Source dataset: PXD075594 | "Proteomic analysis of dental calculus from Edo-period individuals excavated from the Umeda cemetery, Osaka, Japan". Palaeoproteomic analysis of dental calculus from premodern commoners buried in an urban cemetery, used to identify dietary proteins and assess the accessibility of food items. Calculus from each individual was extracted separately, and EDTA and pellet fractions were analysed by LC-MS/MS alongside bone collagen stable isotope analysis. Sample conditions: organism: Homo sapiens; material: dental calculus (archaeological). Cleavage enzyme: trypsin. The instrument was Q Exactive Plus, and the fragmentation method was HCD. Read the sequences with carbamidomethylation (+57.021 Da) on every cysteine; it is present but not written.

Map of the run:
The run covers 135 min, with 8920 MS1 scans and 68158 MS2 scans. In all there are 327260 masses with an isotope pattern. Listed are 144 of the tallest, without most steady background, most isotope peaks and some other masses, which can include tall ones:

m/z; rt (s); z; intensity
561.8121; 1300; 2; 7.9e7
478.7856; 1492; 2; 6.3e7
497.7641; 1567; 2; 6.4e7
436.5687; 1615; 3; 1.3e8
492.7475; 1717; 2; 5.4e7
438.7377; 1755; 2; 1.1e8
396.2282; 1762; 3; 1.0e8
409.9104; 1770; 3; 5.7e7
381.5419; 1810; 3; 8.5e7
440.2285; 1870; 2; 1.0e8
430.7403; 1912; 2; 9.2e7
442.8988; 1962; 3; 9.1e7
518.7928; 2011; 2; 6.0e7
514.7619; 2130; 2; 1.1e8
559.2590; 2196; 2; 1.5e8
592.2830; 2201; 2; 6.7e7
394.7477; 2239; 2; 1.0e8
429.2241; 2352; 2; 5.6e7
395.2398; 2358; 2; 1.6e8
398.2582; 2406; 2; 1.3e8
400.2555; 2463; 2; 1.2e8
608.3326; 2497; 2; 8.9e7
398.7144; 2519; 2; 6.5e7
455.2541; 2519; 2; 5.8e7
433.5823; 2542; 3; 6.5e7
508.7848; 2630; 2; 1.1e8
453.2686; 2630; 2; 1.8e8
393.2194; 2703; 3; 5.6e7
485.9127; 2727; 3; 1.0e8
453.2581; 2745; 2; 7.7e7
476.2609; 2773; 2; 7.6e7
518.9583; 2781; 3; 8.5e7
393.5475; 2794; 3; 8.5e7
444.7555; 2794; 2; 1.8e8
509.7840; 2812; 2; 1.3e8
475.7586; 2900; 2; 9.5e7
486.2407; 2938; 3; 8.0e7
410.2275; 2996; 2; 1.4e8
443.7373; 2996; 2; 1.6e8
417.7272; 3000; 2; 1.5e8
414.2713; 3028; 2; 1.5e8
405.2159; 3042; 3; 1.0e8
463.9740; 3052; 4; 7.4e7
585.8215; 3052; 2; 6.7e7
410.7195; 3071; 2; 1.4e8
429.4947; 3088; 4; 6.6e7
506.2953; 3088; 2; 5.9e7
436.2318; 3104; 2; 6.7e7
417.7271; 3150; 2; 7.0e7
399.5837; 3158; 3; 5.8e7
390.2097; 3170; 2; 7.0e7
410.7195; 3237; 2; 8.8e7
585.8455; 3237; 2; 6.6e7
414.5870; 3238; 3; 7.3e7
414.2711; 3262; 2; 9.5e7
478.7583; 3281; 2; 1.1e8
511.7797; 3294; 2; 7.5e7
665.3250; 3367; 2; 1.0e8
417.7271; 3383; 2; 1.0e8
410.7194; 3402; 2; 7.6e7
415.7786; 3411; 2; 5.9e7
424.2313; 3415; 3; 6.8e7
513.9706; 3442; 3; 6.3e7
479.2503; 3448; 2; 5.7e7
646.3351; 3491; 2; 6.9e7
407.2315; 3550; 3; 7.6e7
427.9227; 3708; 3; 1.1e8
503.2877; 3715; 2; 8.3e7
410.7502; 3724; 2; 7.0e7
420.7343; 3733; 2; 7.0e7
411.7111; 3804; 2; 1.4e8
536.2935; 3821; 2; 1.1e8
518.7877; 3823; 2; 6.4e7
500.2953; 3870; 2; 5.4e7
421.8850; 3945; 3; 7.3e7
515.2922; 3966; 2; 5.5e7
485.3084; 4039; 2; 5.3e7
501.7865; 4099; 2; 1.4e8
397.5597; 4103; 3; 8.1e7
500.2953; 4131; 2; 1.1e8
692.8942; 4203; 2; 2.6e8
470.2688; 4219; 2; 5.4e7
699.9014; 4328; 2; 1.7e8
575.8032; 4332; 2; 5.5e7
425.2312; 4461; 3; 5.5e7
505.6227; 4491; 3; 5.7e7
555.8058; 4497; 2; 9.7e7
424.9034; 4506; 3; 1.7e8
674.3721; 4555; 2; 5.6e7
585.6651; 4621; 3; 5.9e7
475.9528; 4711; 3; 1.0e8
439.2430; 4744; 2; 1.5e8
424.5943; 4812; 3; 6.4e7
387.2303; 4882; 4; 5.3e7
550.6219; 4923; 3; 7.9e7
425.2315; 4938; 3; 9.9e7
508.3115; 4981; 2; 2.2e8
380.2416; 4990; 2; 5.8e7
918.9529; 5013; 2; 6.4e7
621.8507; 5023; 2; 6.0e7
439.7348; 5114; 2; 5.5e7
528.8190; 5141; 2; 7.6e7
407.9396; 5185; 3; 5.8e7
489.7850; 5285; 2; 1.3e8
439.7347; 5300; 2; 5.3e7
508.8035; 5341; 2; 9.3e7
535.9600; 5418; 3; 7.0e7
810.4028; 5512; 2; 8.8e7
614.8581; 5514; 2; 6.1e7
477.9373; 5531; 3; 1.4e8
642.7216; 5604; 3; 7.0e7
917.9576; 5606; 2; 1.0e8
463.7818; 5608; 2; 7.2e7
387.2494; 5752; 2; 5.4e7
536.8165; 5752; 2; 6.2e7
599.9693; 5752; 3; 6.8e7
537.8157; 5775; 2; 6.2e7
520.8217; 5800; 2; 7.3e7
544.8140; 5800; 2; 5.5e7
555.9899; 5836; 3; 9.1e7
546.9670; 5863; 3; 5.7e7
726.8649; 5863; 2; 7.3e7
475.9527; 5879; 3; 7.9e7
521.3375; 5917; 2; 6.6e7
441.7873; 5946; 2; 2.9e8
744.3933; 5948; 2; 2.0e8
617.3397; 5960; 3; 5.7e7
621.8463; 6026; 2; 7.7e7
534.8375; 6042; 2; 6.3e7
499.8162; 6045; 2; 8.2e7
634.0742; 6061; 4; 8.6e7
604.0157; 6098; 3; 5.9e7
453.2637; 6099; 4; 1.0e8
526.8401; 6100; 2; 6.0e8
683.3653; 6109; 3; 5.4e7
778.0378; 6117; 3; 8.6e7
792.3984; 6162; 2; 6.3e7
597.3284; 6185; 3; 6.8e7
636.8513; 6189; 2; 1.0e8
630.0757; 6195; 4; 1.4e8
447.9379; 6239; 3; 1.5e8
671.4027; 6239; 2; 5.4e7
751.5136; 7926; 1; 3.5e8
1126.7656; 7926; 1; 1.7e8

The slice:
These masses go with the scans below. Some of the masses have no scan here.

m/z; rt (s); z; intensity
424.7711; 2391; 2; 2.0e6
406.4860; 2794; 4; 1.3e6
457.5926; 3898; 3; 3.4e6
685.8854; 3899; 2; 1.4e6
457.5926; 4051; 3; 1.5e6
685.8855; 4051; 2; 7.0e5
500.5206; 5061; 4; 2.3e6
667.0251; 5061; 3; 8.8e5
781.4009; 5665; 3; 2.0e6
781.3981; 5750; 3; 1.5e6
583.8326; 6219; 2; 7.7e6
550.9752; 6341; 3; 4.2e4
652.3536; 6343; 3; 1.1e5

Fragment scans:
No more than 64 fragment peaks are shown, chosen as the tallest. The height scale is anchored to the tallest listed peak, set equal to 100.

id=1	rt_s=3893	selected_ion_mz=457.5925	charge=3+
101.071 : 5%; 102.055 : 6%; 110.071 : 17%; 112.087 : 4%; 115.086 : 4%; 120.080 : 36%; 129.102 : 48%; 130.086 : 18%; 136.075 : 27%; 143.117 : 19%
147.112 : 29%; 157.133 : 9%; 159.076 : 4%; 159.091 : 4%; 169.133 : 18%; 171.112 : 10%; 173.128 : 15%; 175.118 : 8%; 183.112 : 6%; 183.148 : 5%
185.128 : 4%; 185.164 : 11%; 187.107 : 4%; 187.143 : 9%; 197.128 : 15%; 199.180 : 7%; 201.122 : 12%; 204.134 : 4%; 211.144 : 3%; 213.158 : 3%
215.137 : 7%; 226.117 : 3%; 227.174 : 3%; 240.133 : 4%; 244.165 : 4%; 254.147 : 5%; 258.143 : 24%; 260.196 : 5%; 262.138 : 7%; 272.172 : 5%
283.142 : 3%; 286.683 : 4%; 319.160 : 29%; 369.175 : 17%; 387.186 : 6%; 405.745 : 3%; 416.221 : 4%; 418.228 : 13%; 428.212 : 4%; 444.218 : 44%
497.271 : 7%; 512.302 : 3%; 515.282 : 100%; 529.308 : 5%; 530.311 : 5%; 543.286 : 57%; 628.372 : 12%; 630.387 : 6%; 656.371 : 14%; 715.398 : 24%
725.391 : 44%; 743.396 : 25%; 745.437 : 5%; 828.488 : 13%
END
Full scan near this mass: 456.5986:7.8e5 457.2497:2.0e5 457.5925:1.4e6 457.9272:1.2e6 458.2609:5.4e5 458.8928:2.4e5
Interpretation: RTGEVLSIPVGDK
Match probability: 99%
Marked peaks: y1 147.11, y2 262.14, y3 319.16, y4 418.23, y5 515.28, y5^2 258.14, y7 715.40, y8 828.49, b4 444.22, b5 543.29, b6 656.37, b7 743.40, y1-H2O 129.10, y1-NH3 130.09, y5-H2O 497.27, b7-H2O 725.39, a4 416.22, a6 628.37, int TG 159.08, int PV-CO 169.13, int LS-CO 173.13, int LS-H2O 183.11, int IP-CO 183.15, int VL-CO 185.16, int PV 197.13, int LS 201.12, int IP 211.14, int VL 213.16, int PVG 254.15, int PVGD 369.18, int TGEV 387.19, imm E 102.06, imm R-NH3 112.09

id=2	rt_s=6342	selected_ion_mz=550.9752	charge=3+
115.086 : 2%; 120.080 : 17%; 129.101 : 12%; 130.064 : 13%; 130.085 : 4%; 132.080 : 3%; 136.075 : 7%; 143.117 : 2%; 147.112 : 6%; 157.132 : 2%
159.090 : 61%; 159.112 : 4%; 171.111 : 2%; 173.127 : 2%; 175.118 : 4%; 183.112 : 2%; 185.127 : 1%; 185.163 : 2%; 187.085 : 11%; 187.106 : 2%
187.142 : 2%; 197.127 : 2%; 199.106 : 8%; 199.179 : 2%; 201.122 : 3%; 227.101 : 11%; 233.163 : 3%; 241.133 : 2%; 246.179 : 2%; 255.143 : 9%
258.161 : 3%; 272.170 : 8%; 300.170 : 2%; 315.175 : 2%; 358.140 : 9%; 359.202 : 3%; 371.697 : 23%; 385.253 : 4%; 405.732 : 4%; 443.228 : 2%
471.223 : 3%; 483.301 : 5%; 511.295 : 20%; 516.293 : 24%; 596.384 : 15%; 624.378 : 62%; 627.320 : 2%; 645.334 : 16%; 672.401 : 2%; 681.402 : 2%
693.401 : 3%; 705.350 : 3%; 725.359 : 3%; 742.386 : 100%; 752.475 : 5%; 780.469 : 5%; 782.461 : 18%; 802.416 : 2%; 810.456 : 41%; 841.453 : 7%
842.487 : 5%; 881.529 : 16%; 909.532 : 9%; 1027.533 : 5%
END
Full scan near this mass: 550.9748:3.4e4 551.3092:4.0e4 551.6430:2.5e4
Interpretation: RSAPVIWVPEMLPR
Match probability: 99%
Marked peaks: y1 175.12, y2 272.17, y3 385.25, y4 516.29, y5 645.33, y6 742.39, y6^2 371.70, y7 841.45, y8 1027.53, b3 315.18, b5 511.30, b6 624.38, b7 810.46, b7^2 405.73, b8 909.53, y2-NH3 255.14, y5-H2O 627.32, y6-NH3 725.36, a5 483.30, a6 596.38, a7 782.46, a8 881.53, int PV 197.13, int PE-CO 199.11, int PE 227.10, int IW 300.17, int PEM 358.14, int PEML 471.22, imm W 159.09

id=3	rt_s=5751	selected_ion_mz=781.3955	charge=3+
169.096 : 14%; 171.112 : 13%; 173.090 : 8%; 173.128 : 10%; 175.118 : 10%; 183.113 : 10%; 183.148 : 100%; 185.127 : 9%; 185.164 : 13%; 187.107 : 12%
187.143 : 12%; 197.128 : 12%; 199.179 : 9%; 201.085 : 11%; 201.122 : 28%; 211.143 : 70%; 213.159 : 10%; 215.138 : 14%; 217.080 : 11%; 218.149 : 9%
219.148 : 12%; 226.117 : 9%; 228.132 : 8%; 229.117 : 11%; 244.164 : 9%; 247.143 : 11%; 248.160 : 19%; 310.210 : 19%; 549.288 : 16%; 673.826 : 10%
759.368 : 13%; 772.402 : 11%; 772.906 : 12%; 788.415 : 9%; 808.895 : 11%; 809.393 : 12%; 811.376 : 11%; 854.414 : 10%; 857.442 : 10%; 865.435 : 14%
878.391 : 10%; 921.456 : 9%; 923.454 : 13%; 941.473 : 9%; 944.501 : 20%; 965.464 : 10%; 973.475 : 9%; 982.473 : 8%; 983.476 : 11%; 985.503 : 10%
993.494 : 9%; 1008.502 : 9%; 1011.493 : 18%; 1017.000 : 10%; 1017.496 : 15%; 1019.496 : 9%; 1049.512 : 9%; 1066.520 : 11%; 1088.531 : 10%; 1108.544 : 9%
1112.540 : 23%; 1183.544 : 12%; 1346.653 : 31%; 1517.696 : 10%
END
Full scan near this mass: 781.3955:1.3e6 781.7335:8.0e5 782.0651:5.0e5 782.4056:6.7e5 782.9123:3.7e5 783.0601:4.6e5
Interpretation: PIVSTDIVGNPHTSIFDATETK
Match probability: 90%
Marked peaks: y2 248.16, y5 549.29, y7 811.38, y9 1011.49, y10 1112.54, y12 1346.65, y12^2 673.83, y14 1517.70, y14^2 759.37, y15^2 808.90, y16^2 865.44, y18^2 973.48, y19^2 1017.00, y20^2 1066.52, b2 211.14, b3 310.21, y9-H2O 993.49, a2 183.15, int VS-H2O 169.10, int AT 173.09, int SI-CO 173.13, int SI-H2O 183.11, int IV-CO 185.16, int VS 187.11, int SI 201.12, int IV 213.16, int TD 217.08, int DI 229.12, y15^2+i 809.39, y19^2+i 1017.50

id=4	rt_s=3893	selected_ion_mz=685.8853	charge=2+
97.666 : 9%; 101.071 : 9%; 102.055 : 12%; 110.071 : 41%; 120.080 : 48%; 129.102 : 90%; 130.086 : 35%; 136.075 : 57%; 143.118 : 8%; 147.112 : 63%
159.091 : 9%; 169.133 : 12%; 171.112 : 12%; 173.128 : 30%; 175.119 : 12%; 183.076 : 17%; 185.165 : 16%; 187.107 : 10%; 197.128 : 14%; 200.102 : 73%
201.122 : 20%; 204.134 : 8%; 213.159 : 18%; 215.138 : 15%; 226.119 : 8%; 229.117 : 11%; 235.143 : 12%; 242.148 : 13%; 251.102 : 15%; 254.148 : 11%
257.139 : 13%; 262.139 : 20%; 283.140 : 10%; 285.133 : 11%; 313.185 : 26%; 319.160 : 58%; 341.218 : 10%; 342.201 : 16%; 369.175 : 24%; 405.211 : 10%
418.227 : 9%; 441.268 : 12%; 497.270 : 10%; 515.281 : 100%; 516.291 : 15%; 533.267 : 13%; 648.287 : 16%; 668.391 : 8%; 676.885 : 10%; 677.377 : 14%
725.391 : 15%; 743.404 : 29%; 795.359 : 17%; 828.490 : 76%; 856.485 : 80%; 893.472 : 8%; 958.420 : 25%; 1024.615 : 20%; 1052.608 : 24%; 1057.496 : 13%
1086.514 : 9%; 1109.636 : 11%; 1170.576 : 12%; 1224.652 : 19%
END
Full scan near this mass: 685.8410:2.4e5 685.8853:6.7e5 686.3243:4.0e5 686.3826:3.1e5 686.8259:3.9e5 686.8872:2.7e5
Same neutral mass as scan 1, in a different charge state and at about the same time. Recurring here: scan 1's b7, y1, y2, y3, y4 and y5.
Interpretation: RTGEVLSIPVGDK
Match probability: 99%
Marked peaks: y1 147.11, y2 262.14, y3 319.16, y4 418.23, y5 515.28, b7 743.40, b8 856.49, b10 1052.61, b11 1109.64, b12 1224.65, y1-H2O 129.10, y1-NH3 130.09, y5-H2O 497.27, b7-H2O 725.39, a8 828.49, a10 1024.62, int PVG 254.15, int EVL 342.20, int PVGD 369.18, imm E 102.06

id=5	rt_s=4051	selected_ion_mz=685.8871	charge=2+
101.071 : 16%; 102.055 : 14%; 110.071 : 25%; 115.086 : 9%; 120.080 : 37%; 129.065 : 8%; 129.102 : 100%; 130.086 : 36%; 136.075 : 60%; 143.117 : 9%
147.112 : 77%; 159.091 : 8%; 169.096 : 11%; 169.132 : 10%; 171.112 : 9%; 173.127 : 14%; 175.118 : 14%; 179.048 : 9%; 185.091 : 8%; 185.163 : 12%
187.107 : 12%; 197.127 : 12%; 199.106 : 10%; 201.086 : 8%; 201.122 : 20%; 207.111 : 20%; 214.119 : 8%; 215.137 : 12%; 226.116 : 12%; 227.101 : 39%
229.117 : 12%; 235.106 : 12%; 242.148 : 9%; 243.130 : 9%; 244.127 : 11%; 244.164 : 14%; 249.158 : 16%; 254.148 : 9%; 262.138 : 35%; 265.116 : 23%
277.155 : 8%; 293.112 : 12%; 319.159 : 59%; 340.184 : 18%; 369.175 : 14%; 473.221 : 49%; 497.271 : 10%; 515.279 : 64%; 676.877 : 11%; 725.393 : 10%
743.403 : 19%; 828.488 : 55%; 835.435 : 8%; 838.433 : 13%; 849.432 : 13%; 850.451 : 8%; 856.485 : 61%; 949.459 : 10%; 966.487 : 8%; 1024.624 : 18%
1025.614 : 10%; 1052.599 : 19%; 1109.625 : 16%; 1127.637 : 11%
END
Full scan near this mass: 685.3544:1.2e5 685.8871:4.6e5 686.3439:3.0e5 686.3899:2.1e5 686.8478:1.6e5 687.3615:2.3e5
The same precursor as scan 4, but 3 min later. Recurring here: scan 4's b7, b8, b10, b11, y1, y2, y3 and y5.
Interpretation: RTGEVLSIPVGDK
Match probability: 99%
Marked peaks: y1 147.11, y2 262.14, y3 319.16, y5 515.28, b7 743.40, b8 856.49, b10 1052.60, b11 1109.63, y1-H2O 129.10, y1-NH3 130.09, y2-H2O 244.13, y5-H2O 497.27, b7-H2O 725.39, a8 828.49, p-H2O^2 676.88, int PVG 254.15, int PVGD 369.18, imm E 102.06

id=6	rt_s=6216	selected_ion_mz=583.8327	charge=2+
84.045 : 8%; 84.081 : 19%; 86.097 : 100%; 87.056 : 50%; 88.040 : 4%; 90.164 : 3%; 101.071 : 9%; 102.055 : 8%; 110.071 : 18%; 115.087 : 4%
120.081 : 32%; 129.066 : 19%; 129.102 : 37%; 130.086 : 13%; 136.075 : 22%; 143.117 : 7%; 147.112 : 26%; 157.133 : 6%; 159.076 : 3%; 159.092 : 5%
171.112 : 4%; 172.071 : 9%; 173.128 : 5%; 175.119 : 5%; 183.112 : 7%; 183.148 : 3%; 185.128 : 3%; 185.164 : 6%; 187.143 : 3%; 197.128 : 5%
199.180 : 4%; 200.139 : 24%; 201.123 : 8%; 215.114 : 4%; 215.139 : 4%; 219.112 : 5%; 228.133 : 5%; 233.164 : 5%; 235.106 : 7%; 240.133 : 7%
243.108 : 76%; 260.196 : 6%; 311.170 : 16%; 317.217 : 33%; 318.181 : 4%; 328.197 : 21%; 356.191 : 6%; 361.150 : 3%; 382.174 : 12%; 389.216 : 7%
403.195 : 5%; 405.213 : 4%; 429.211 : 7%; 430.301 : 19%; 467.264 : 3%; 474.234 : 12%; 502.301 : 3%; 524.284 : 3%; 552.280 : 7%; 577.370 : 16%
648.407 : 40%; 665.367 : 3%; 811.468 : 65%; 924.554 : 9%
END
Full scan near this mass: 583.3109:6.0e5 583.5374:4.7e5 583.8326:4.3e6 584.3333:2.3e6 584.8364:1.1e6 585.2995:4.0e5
Interpretation: AGNIYAFIGLK
Match probability: 99%
Marked peaks: y1 147.11, y2 260.20, y3 317.22, y4 430.30, y5 577.37, y6 648.41, y7 811.47, y8 924.55, b2 129.07, b3 243.11, b4 356.19, y1-H2O 129.10, y1-NH3 130.09, a2 101.07, a3 215.11, a4 328.20, int IG-CO 143.12, int IG 171.11, int GN 172.07, int NI-CO 200.14, int AF 219.11, int NI 228.13, int YA 235.11, int FIG 318.18, int YAF 382.17, int AFIG 389.22, imm K-NH3 84.08, imm L/I 86.10, imm N 87.06, imm F 120.08, imm Y 136.08

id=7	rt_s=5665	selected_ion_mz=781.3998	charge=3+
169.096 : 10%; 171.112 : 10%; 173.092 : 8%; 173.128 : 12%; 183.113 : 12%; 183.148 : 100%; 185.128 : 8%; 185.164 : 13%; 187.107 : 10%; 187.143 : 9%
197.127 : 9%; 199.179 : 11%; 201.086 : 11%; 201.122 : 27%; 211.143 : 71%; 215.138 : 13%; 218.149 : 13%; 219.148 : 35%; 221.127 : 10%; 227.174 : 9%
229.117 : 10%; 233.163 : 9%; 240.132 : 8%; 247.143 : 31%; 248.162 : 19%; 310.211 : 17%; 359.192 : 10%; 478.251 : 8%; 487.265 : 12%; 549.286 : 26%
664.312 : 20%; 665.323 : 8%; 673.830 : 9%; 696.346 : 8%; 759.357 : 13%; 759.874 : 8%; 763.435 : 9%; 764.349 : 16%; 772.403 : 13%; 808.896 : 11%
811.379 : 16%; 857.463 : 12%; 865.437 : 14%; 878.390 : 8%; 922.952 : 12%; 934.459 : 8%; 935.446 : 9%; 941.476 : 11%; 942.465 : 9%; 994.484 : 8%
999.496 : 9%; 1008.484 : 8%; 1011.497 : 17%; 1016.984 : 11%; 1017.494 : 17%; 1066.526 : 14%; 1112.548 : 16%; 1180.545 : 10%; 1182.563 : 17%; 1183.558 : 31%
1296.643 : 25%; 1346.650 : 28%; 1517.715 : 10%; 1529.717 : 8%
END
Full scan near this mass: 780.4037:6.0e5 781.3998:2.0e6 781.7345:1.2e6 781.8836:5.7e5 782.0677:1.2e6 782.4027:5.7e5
Same precursor as scan 3. Recurring here: that scan's y12, y12^2, y14, y14^2, y15^2, y16^2, y19^2 and y20^2.
Interpretation: PIVSTDIVGNPHTSIFDATETK
Match probability: 99%
Marked peaks: y2 248.16, y4 478.25, y5 549.29, y6 664.31, y7 811.38, y9 1011.50, y10 1112.55, y12 1346.65, y12^2 673.83, y14 1517.72, y14^2 759.36, y15^2 808.90, y16^2 865.44, y17^2 922.95, y19^2 1016.98, y20^2 1066.53, b2 211.14, b3 310.21, y3-H2O 359.19, y12-NH3^2 665.32, y19-NH3^2 1008.48, a2 183.15, int VS-H2O 169.10, int AT 173.09, int SI-CO 173.13, int SI-H2O 183.11, int VS 187.11, int SI 201.12, int DI 229.12, y19^2+i 1017.49

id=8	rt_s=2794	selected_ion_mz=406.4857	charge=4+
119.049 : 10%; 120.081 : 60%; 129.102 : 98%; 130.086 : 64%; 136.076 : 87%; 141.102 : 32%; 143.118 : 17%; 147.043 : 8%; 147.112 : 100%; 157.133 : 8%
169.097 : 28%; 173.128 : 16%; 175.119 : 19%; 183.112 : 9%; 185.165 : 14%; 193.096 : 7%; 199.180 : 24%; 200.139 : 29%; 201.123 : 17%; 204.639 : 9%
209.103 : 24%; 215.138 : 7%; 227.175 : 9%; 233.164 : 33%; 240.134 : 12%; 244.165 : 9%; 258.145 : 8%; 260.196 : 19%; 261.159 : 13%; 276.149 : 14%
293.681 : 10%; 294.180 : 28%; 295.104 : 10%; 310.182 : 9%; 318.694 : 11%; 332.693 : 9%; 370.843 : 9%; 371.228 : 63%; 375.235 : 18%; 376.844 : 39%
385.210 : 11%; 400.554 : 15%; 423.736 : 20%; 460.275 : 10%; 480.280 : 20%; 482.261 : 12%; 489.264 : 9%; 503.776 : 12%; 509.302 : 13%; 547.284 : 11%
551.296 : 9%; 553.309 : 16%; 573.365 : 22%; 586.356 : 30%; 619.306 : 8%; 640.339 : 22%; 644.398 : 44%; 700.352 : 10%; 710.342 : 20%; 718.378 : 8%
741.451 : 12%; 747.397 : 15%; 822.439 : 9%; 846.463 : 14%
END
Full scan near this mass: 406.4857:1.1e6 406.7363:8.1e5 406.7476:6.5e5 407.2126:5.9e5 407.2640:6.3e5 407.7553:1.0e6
Interpretation: HAKVDLLVVRD[Methyl]SEK
Match probability: 45%
Not ruled out: HAKVDLLVVR[Methyl]DSEK (40%); another sequence or form (15%)
Localization is not certain.
Marked peaks, assuming the first: y1 147.11, y6 747.40, y7 846.46, y7^2 423.74, y8^2 480.28, b2 209.10, b5 551.30, b5^2 276.15, b6^2 332.69, y1-H2O 129.10, y1-NH3 130.09, y2-H2O 258.15

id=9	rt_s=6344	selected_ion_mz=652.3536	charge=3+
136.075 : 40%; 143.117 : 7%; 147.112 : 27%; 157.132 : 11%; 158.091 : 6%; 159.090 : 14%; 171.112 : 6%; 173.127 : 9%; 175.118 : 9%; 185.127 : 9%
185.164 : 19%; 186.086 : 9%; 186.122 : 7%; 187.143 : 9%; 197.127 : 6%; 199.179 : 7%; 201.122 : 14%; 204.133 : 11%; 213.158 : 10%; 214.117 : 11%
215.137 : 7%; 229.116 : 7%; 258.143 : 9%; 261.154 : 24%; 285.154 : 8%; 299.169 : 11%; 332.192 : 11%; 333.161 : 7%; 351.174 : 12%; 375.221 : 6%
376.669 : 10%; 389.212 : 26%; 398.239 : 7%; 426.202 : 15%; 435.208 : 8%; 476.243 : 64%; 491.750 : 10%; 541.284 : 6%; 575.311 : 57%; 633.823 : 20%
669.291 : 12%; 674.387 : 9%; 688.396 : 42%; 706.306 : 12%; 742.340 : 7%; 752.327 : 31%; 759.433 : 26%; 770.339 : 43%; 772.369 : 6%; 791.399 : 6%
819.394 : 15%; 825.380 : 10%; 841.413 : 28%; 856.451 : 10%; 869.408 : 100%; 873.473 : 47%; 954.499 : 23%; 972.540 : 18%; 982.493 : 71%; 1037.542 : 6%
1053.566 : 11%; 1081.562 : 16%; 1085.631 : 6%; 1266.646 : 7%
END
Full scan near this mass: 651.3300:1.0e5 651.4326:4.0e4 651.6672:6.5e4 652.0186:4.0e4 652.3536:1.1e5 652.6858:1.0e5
Interpretation: RYEGYTVLVNALVSGAGGK picked at isotope +1
Match probability: 99%
Marked peaks: y1 147.11, y2 204.13, y3 261.15, y4 332.19, y5 389.21, y6 476.24, y7 575.31, y8 688.40, y9 759.43, y10 873.47, y11 972.54, y12 1085.63, b5 669.29, b6 770.34, b7 869.41, b7^2 435.21, b8 982.49, b8^2 491.75, b9 1081.56, b9^2 541.28, b11 1266.65, b11^2 633.82, y2-H2O 186.12, y10-NH3 856.45, b6-H2O 752.33, b6-H2O^2 376.67, b7-H2O^2 426.20, a7 841.41, a8 954.50, a9 1053.57, int AL-CO 157.13, int NA-CO 158.09, int TV-CO 173.13, int AL 185.13, int VL-CO 185.16, int NA 186.09, int TV 201.12, int VL 213.16, int VN 214.12, int VNA 285.15, int NAL 299.17, int LVNA 398.24, imm Y 136.08

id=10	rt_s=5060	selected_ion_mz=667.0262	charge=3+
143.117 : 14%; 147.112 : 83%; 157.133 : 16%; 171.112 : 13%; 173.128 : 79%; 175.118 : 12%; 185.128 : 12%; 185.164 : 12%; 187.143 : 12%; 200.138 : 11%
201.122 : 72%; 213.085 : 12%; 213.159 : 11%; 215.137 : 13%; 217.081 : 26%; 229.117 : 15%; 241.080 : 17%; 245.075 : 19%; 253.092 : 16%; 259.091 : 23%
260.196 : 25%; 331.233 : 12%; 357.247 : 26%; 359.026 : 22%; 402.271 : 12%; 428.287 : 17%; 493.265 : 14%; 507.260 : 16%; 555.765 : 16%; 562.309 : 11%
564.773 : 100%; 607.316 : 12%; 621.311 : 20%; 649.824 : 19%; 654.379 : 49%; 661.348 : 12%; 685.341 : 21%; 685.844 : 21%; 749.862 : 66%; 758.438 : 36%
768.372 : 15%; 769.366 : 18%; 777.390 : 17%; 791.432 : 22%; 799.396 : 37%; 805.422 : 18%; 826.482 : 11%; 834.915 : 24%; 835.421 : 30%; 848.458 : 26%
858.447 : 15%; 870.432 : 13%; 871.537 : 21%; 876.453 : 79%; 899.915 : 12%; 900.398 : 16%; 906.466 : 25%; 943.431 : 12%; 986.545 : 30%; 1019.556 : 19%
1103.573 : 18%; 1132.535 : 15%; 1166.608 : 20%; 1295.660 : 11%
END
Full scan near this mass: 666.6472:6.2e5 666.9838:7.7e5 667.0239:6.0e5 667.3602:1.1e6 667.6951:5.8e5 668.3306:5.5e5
Interpretation: EVLRSGYAHDIGAEVAALK
Match probability: 99%
Marked peaks: y1 147.11, y2 260.20, y3 331.23, y4 402.27, y8 758.44, y10 986.55, y11^2 562.31, b2 229.12, b7 805.42, b8 876.45, b9^2 507.26, b10^2 564.77, b11^2 621.31, b12^2 649.82, b13^2 685.34, b14^2 749.86, b15^2 799.40, b16^2 834.92, b17^2 870.43, b8-H2O 858.45, b10-H2O^2 555.77, a2 201.12, a8 848.46, p-NH3^3 661.35, int IG-CO 143.12, int AL-CO 157.13, int IG 171.11, int AL 185.13, int VL-CO 185.16, int VL 213.16, int HD 253.09, b13^2+i 685.84, b16^2+i 835.42

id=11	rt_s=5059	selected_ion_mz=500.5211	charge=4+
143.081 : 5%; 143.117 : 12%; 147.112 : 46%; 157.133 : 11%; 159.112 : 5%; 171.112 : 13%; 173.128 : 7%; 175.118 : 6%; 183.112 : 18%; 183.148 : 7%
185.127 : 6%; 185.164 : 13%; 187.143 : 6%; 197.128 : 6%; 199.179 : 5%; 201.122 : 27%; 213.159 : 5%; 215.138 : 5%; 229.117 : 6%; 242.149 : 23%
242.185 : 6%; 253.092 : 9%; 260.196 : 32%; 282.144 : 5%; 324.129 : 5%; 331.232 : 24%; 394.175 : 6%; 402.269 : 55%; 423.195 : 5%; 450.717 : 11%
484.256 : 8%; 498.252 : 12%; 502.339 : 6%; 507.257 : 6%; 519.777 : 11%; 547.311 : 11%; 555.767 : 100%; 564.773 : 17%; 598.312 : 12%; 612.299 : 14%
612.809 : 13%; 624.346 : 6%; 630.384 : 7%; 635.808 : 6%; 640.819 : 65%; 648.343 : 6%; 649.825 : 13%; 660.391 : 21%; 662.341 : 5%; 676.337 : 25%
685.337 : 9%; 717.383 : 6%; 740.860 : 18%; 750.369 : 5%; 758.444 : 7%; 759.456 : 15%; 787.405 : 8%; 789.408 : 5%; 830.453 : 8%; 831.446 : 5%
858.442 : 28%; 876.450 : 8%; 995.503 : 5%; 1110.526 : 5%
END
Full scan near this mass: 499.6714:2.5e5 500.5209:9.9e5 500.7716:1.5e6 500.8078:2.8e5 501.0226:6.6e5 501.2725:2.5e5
The same neutral mass as scan 10, in a different charge state and at about the same time. The peaks in common include scan 10's b10^2, b12^2, b13^2, y1, y2, y3, y4 and y8.
Interpretation: EVLRSGYAHDIGAEVAALK
Match probability: 99%
Marked peaks: y1 147.11, y2 260.20, y3 331.23, y4 402.27, y6 630.38, y8 758.44, b2 229.12, b8 876.45, b9^2 507.26, b10^2 564.77, b12^2 649.83, b13^2 685.34, y2-H2O 242.19, b6-H2O 624.35, b7-H2O 787.41, b8-H2O 858.44, b9-H2O 995.50, b9-H2O^2 498.25, b10-H2O 1110.53, b10-H2O^2 555.77, b12-H2O^2 640.82, b13-H2O^2 676.34, b14-H2O^2 740.86, a2 201.12, int AA 143.08, int IG-CO 143.12, int AL-CO 157.13, int IG 171.11, int AL 185.13, int VL-CO 185.16, int VL 213.16, int IGA 242.15, int HD 253.09, int AHD 324.13, int HDIG 423.20

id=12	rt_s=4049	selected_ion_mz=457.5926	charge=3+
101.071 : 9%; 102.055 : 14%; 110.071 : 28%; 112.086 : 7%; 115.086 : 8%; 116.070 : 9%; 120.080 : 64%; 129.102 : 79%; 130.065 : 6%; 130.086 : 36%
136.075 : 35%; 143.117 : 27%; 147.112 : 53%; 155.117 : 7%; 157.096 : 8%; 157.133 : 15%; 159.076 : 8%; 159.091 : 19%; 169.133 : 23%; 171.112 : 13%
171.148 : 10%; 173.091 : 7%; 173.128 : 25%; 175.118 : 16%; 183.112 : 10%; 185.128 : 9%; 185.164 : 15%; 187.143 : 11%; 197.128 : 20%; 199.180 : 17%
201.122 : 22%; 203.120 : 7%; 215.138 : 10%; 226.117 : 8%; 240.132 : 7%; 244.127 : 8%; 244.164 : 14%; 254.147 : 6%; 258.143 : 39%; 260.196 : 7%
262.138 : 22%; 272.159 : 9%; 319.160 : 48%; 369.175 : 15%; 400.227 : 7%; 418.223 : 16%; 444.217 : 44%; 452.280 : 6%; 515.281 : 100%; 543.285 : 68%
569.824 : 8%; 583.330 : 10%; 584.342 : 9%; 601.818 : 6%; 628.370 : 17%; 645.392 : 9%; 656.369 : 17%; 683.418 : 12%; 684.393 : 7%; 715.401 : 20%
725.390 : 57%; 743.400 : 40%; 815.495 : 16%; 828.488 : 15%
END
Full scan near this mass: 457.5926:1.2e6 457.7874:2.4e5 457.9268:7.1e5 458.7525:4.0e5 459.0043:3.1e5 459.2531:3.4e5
The same neutral mass as scan 4, in a different charge state, but 3 min later. The peaks in common include that scan's b7, y1, y2, y3, y4 and y5.
Interpretation: RTGEVLSIPVGDK
Match probability: 99%
Marked peaks: y1 147.11, y2 262.14, y3 319.16, y4 418.22, y5 515.28, y5^2 258.14, y6 628.37, y7 715.40, b4 444.22, b5 543.29, b6 656.37, b7 743.40, y1-H2O 129.10, y1-NH3 130.09, y2-H2O 244.13, b7-H2O 725.39, int VG 157.10, int TG 159.08, int PV-CO 169.13, int LS-CO 173.13, int LS-H2O 183.11, int PV 197.13, int LS 201.12, int PVG 254.15, int PVGD 369.18, imm E 102.06, imm R-NH3 112.09

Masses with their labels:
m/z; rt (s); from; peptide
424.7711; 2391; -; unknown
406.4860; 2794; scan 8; HAKVDLLVVRD[Methyl]SEK (site uncertain)
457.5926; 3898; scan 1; RTGEVLSIPVGDK
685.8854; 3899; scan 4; RTGEVLSIPVGDK
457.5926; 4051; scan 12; RTGEVLSIPVGDK
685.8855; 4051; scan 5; RTGEVLSIPVGDK
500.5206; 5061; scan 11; EVLRSGYAHDIGAEVAALK
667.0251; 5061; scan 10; EVLRSGYAHDIGAEVAALK
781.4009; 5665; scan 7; PIVSTDIVGNPHTSIFDATETK
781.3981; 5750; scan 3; PIVSTDIVGNPHTSIFDATETK
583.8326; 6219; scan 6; AGNIYAFIGLK
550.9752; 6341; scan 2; RSAPVIWVPEMLPR
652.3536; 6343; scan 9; RYEGYTVLVNALVSGAGGK picked at isotope +1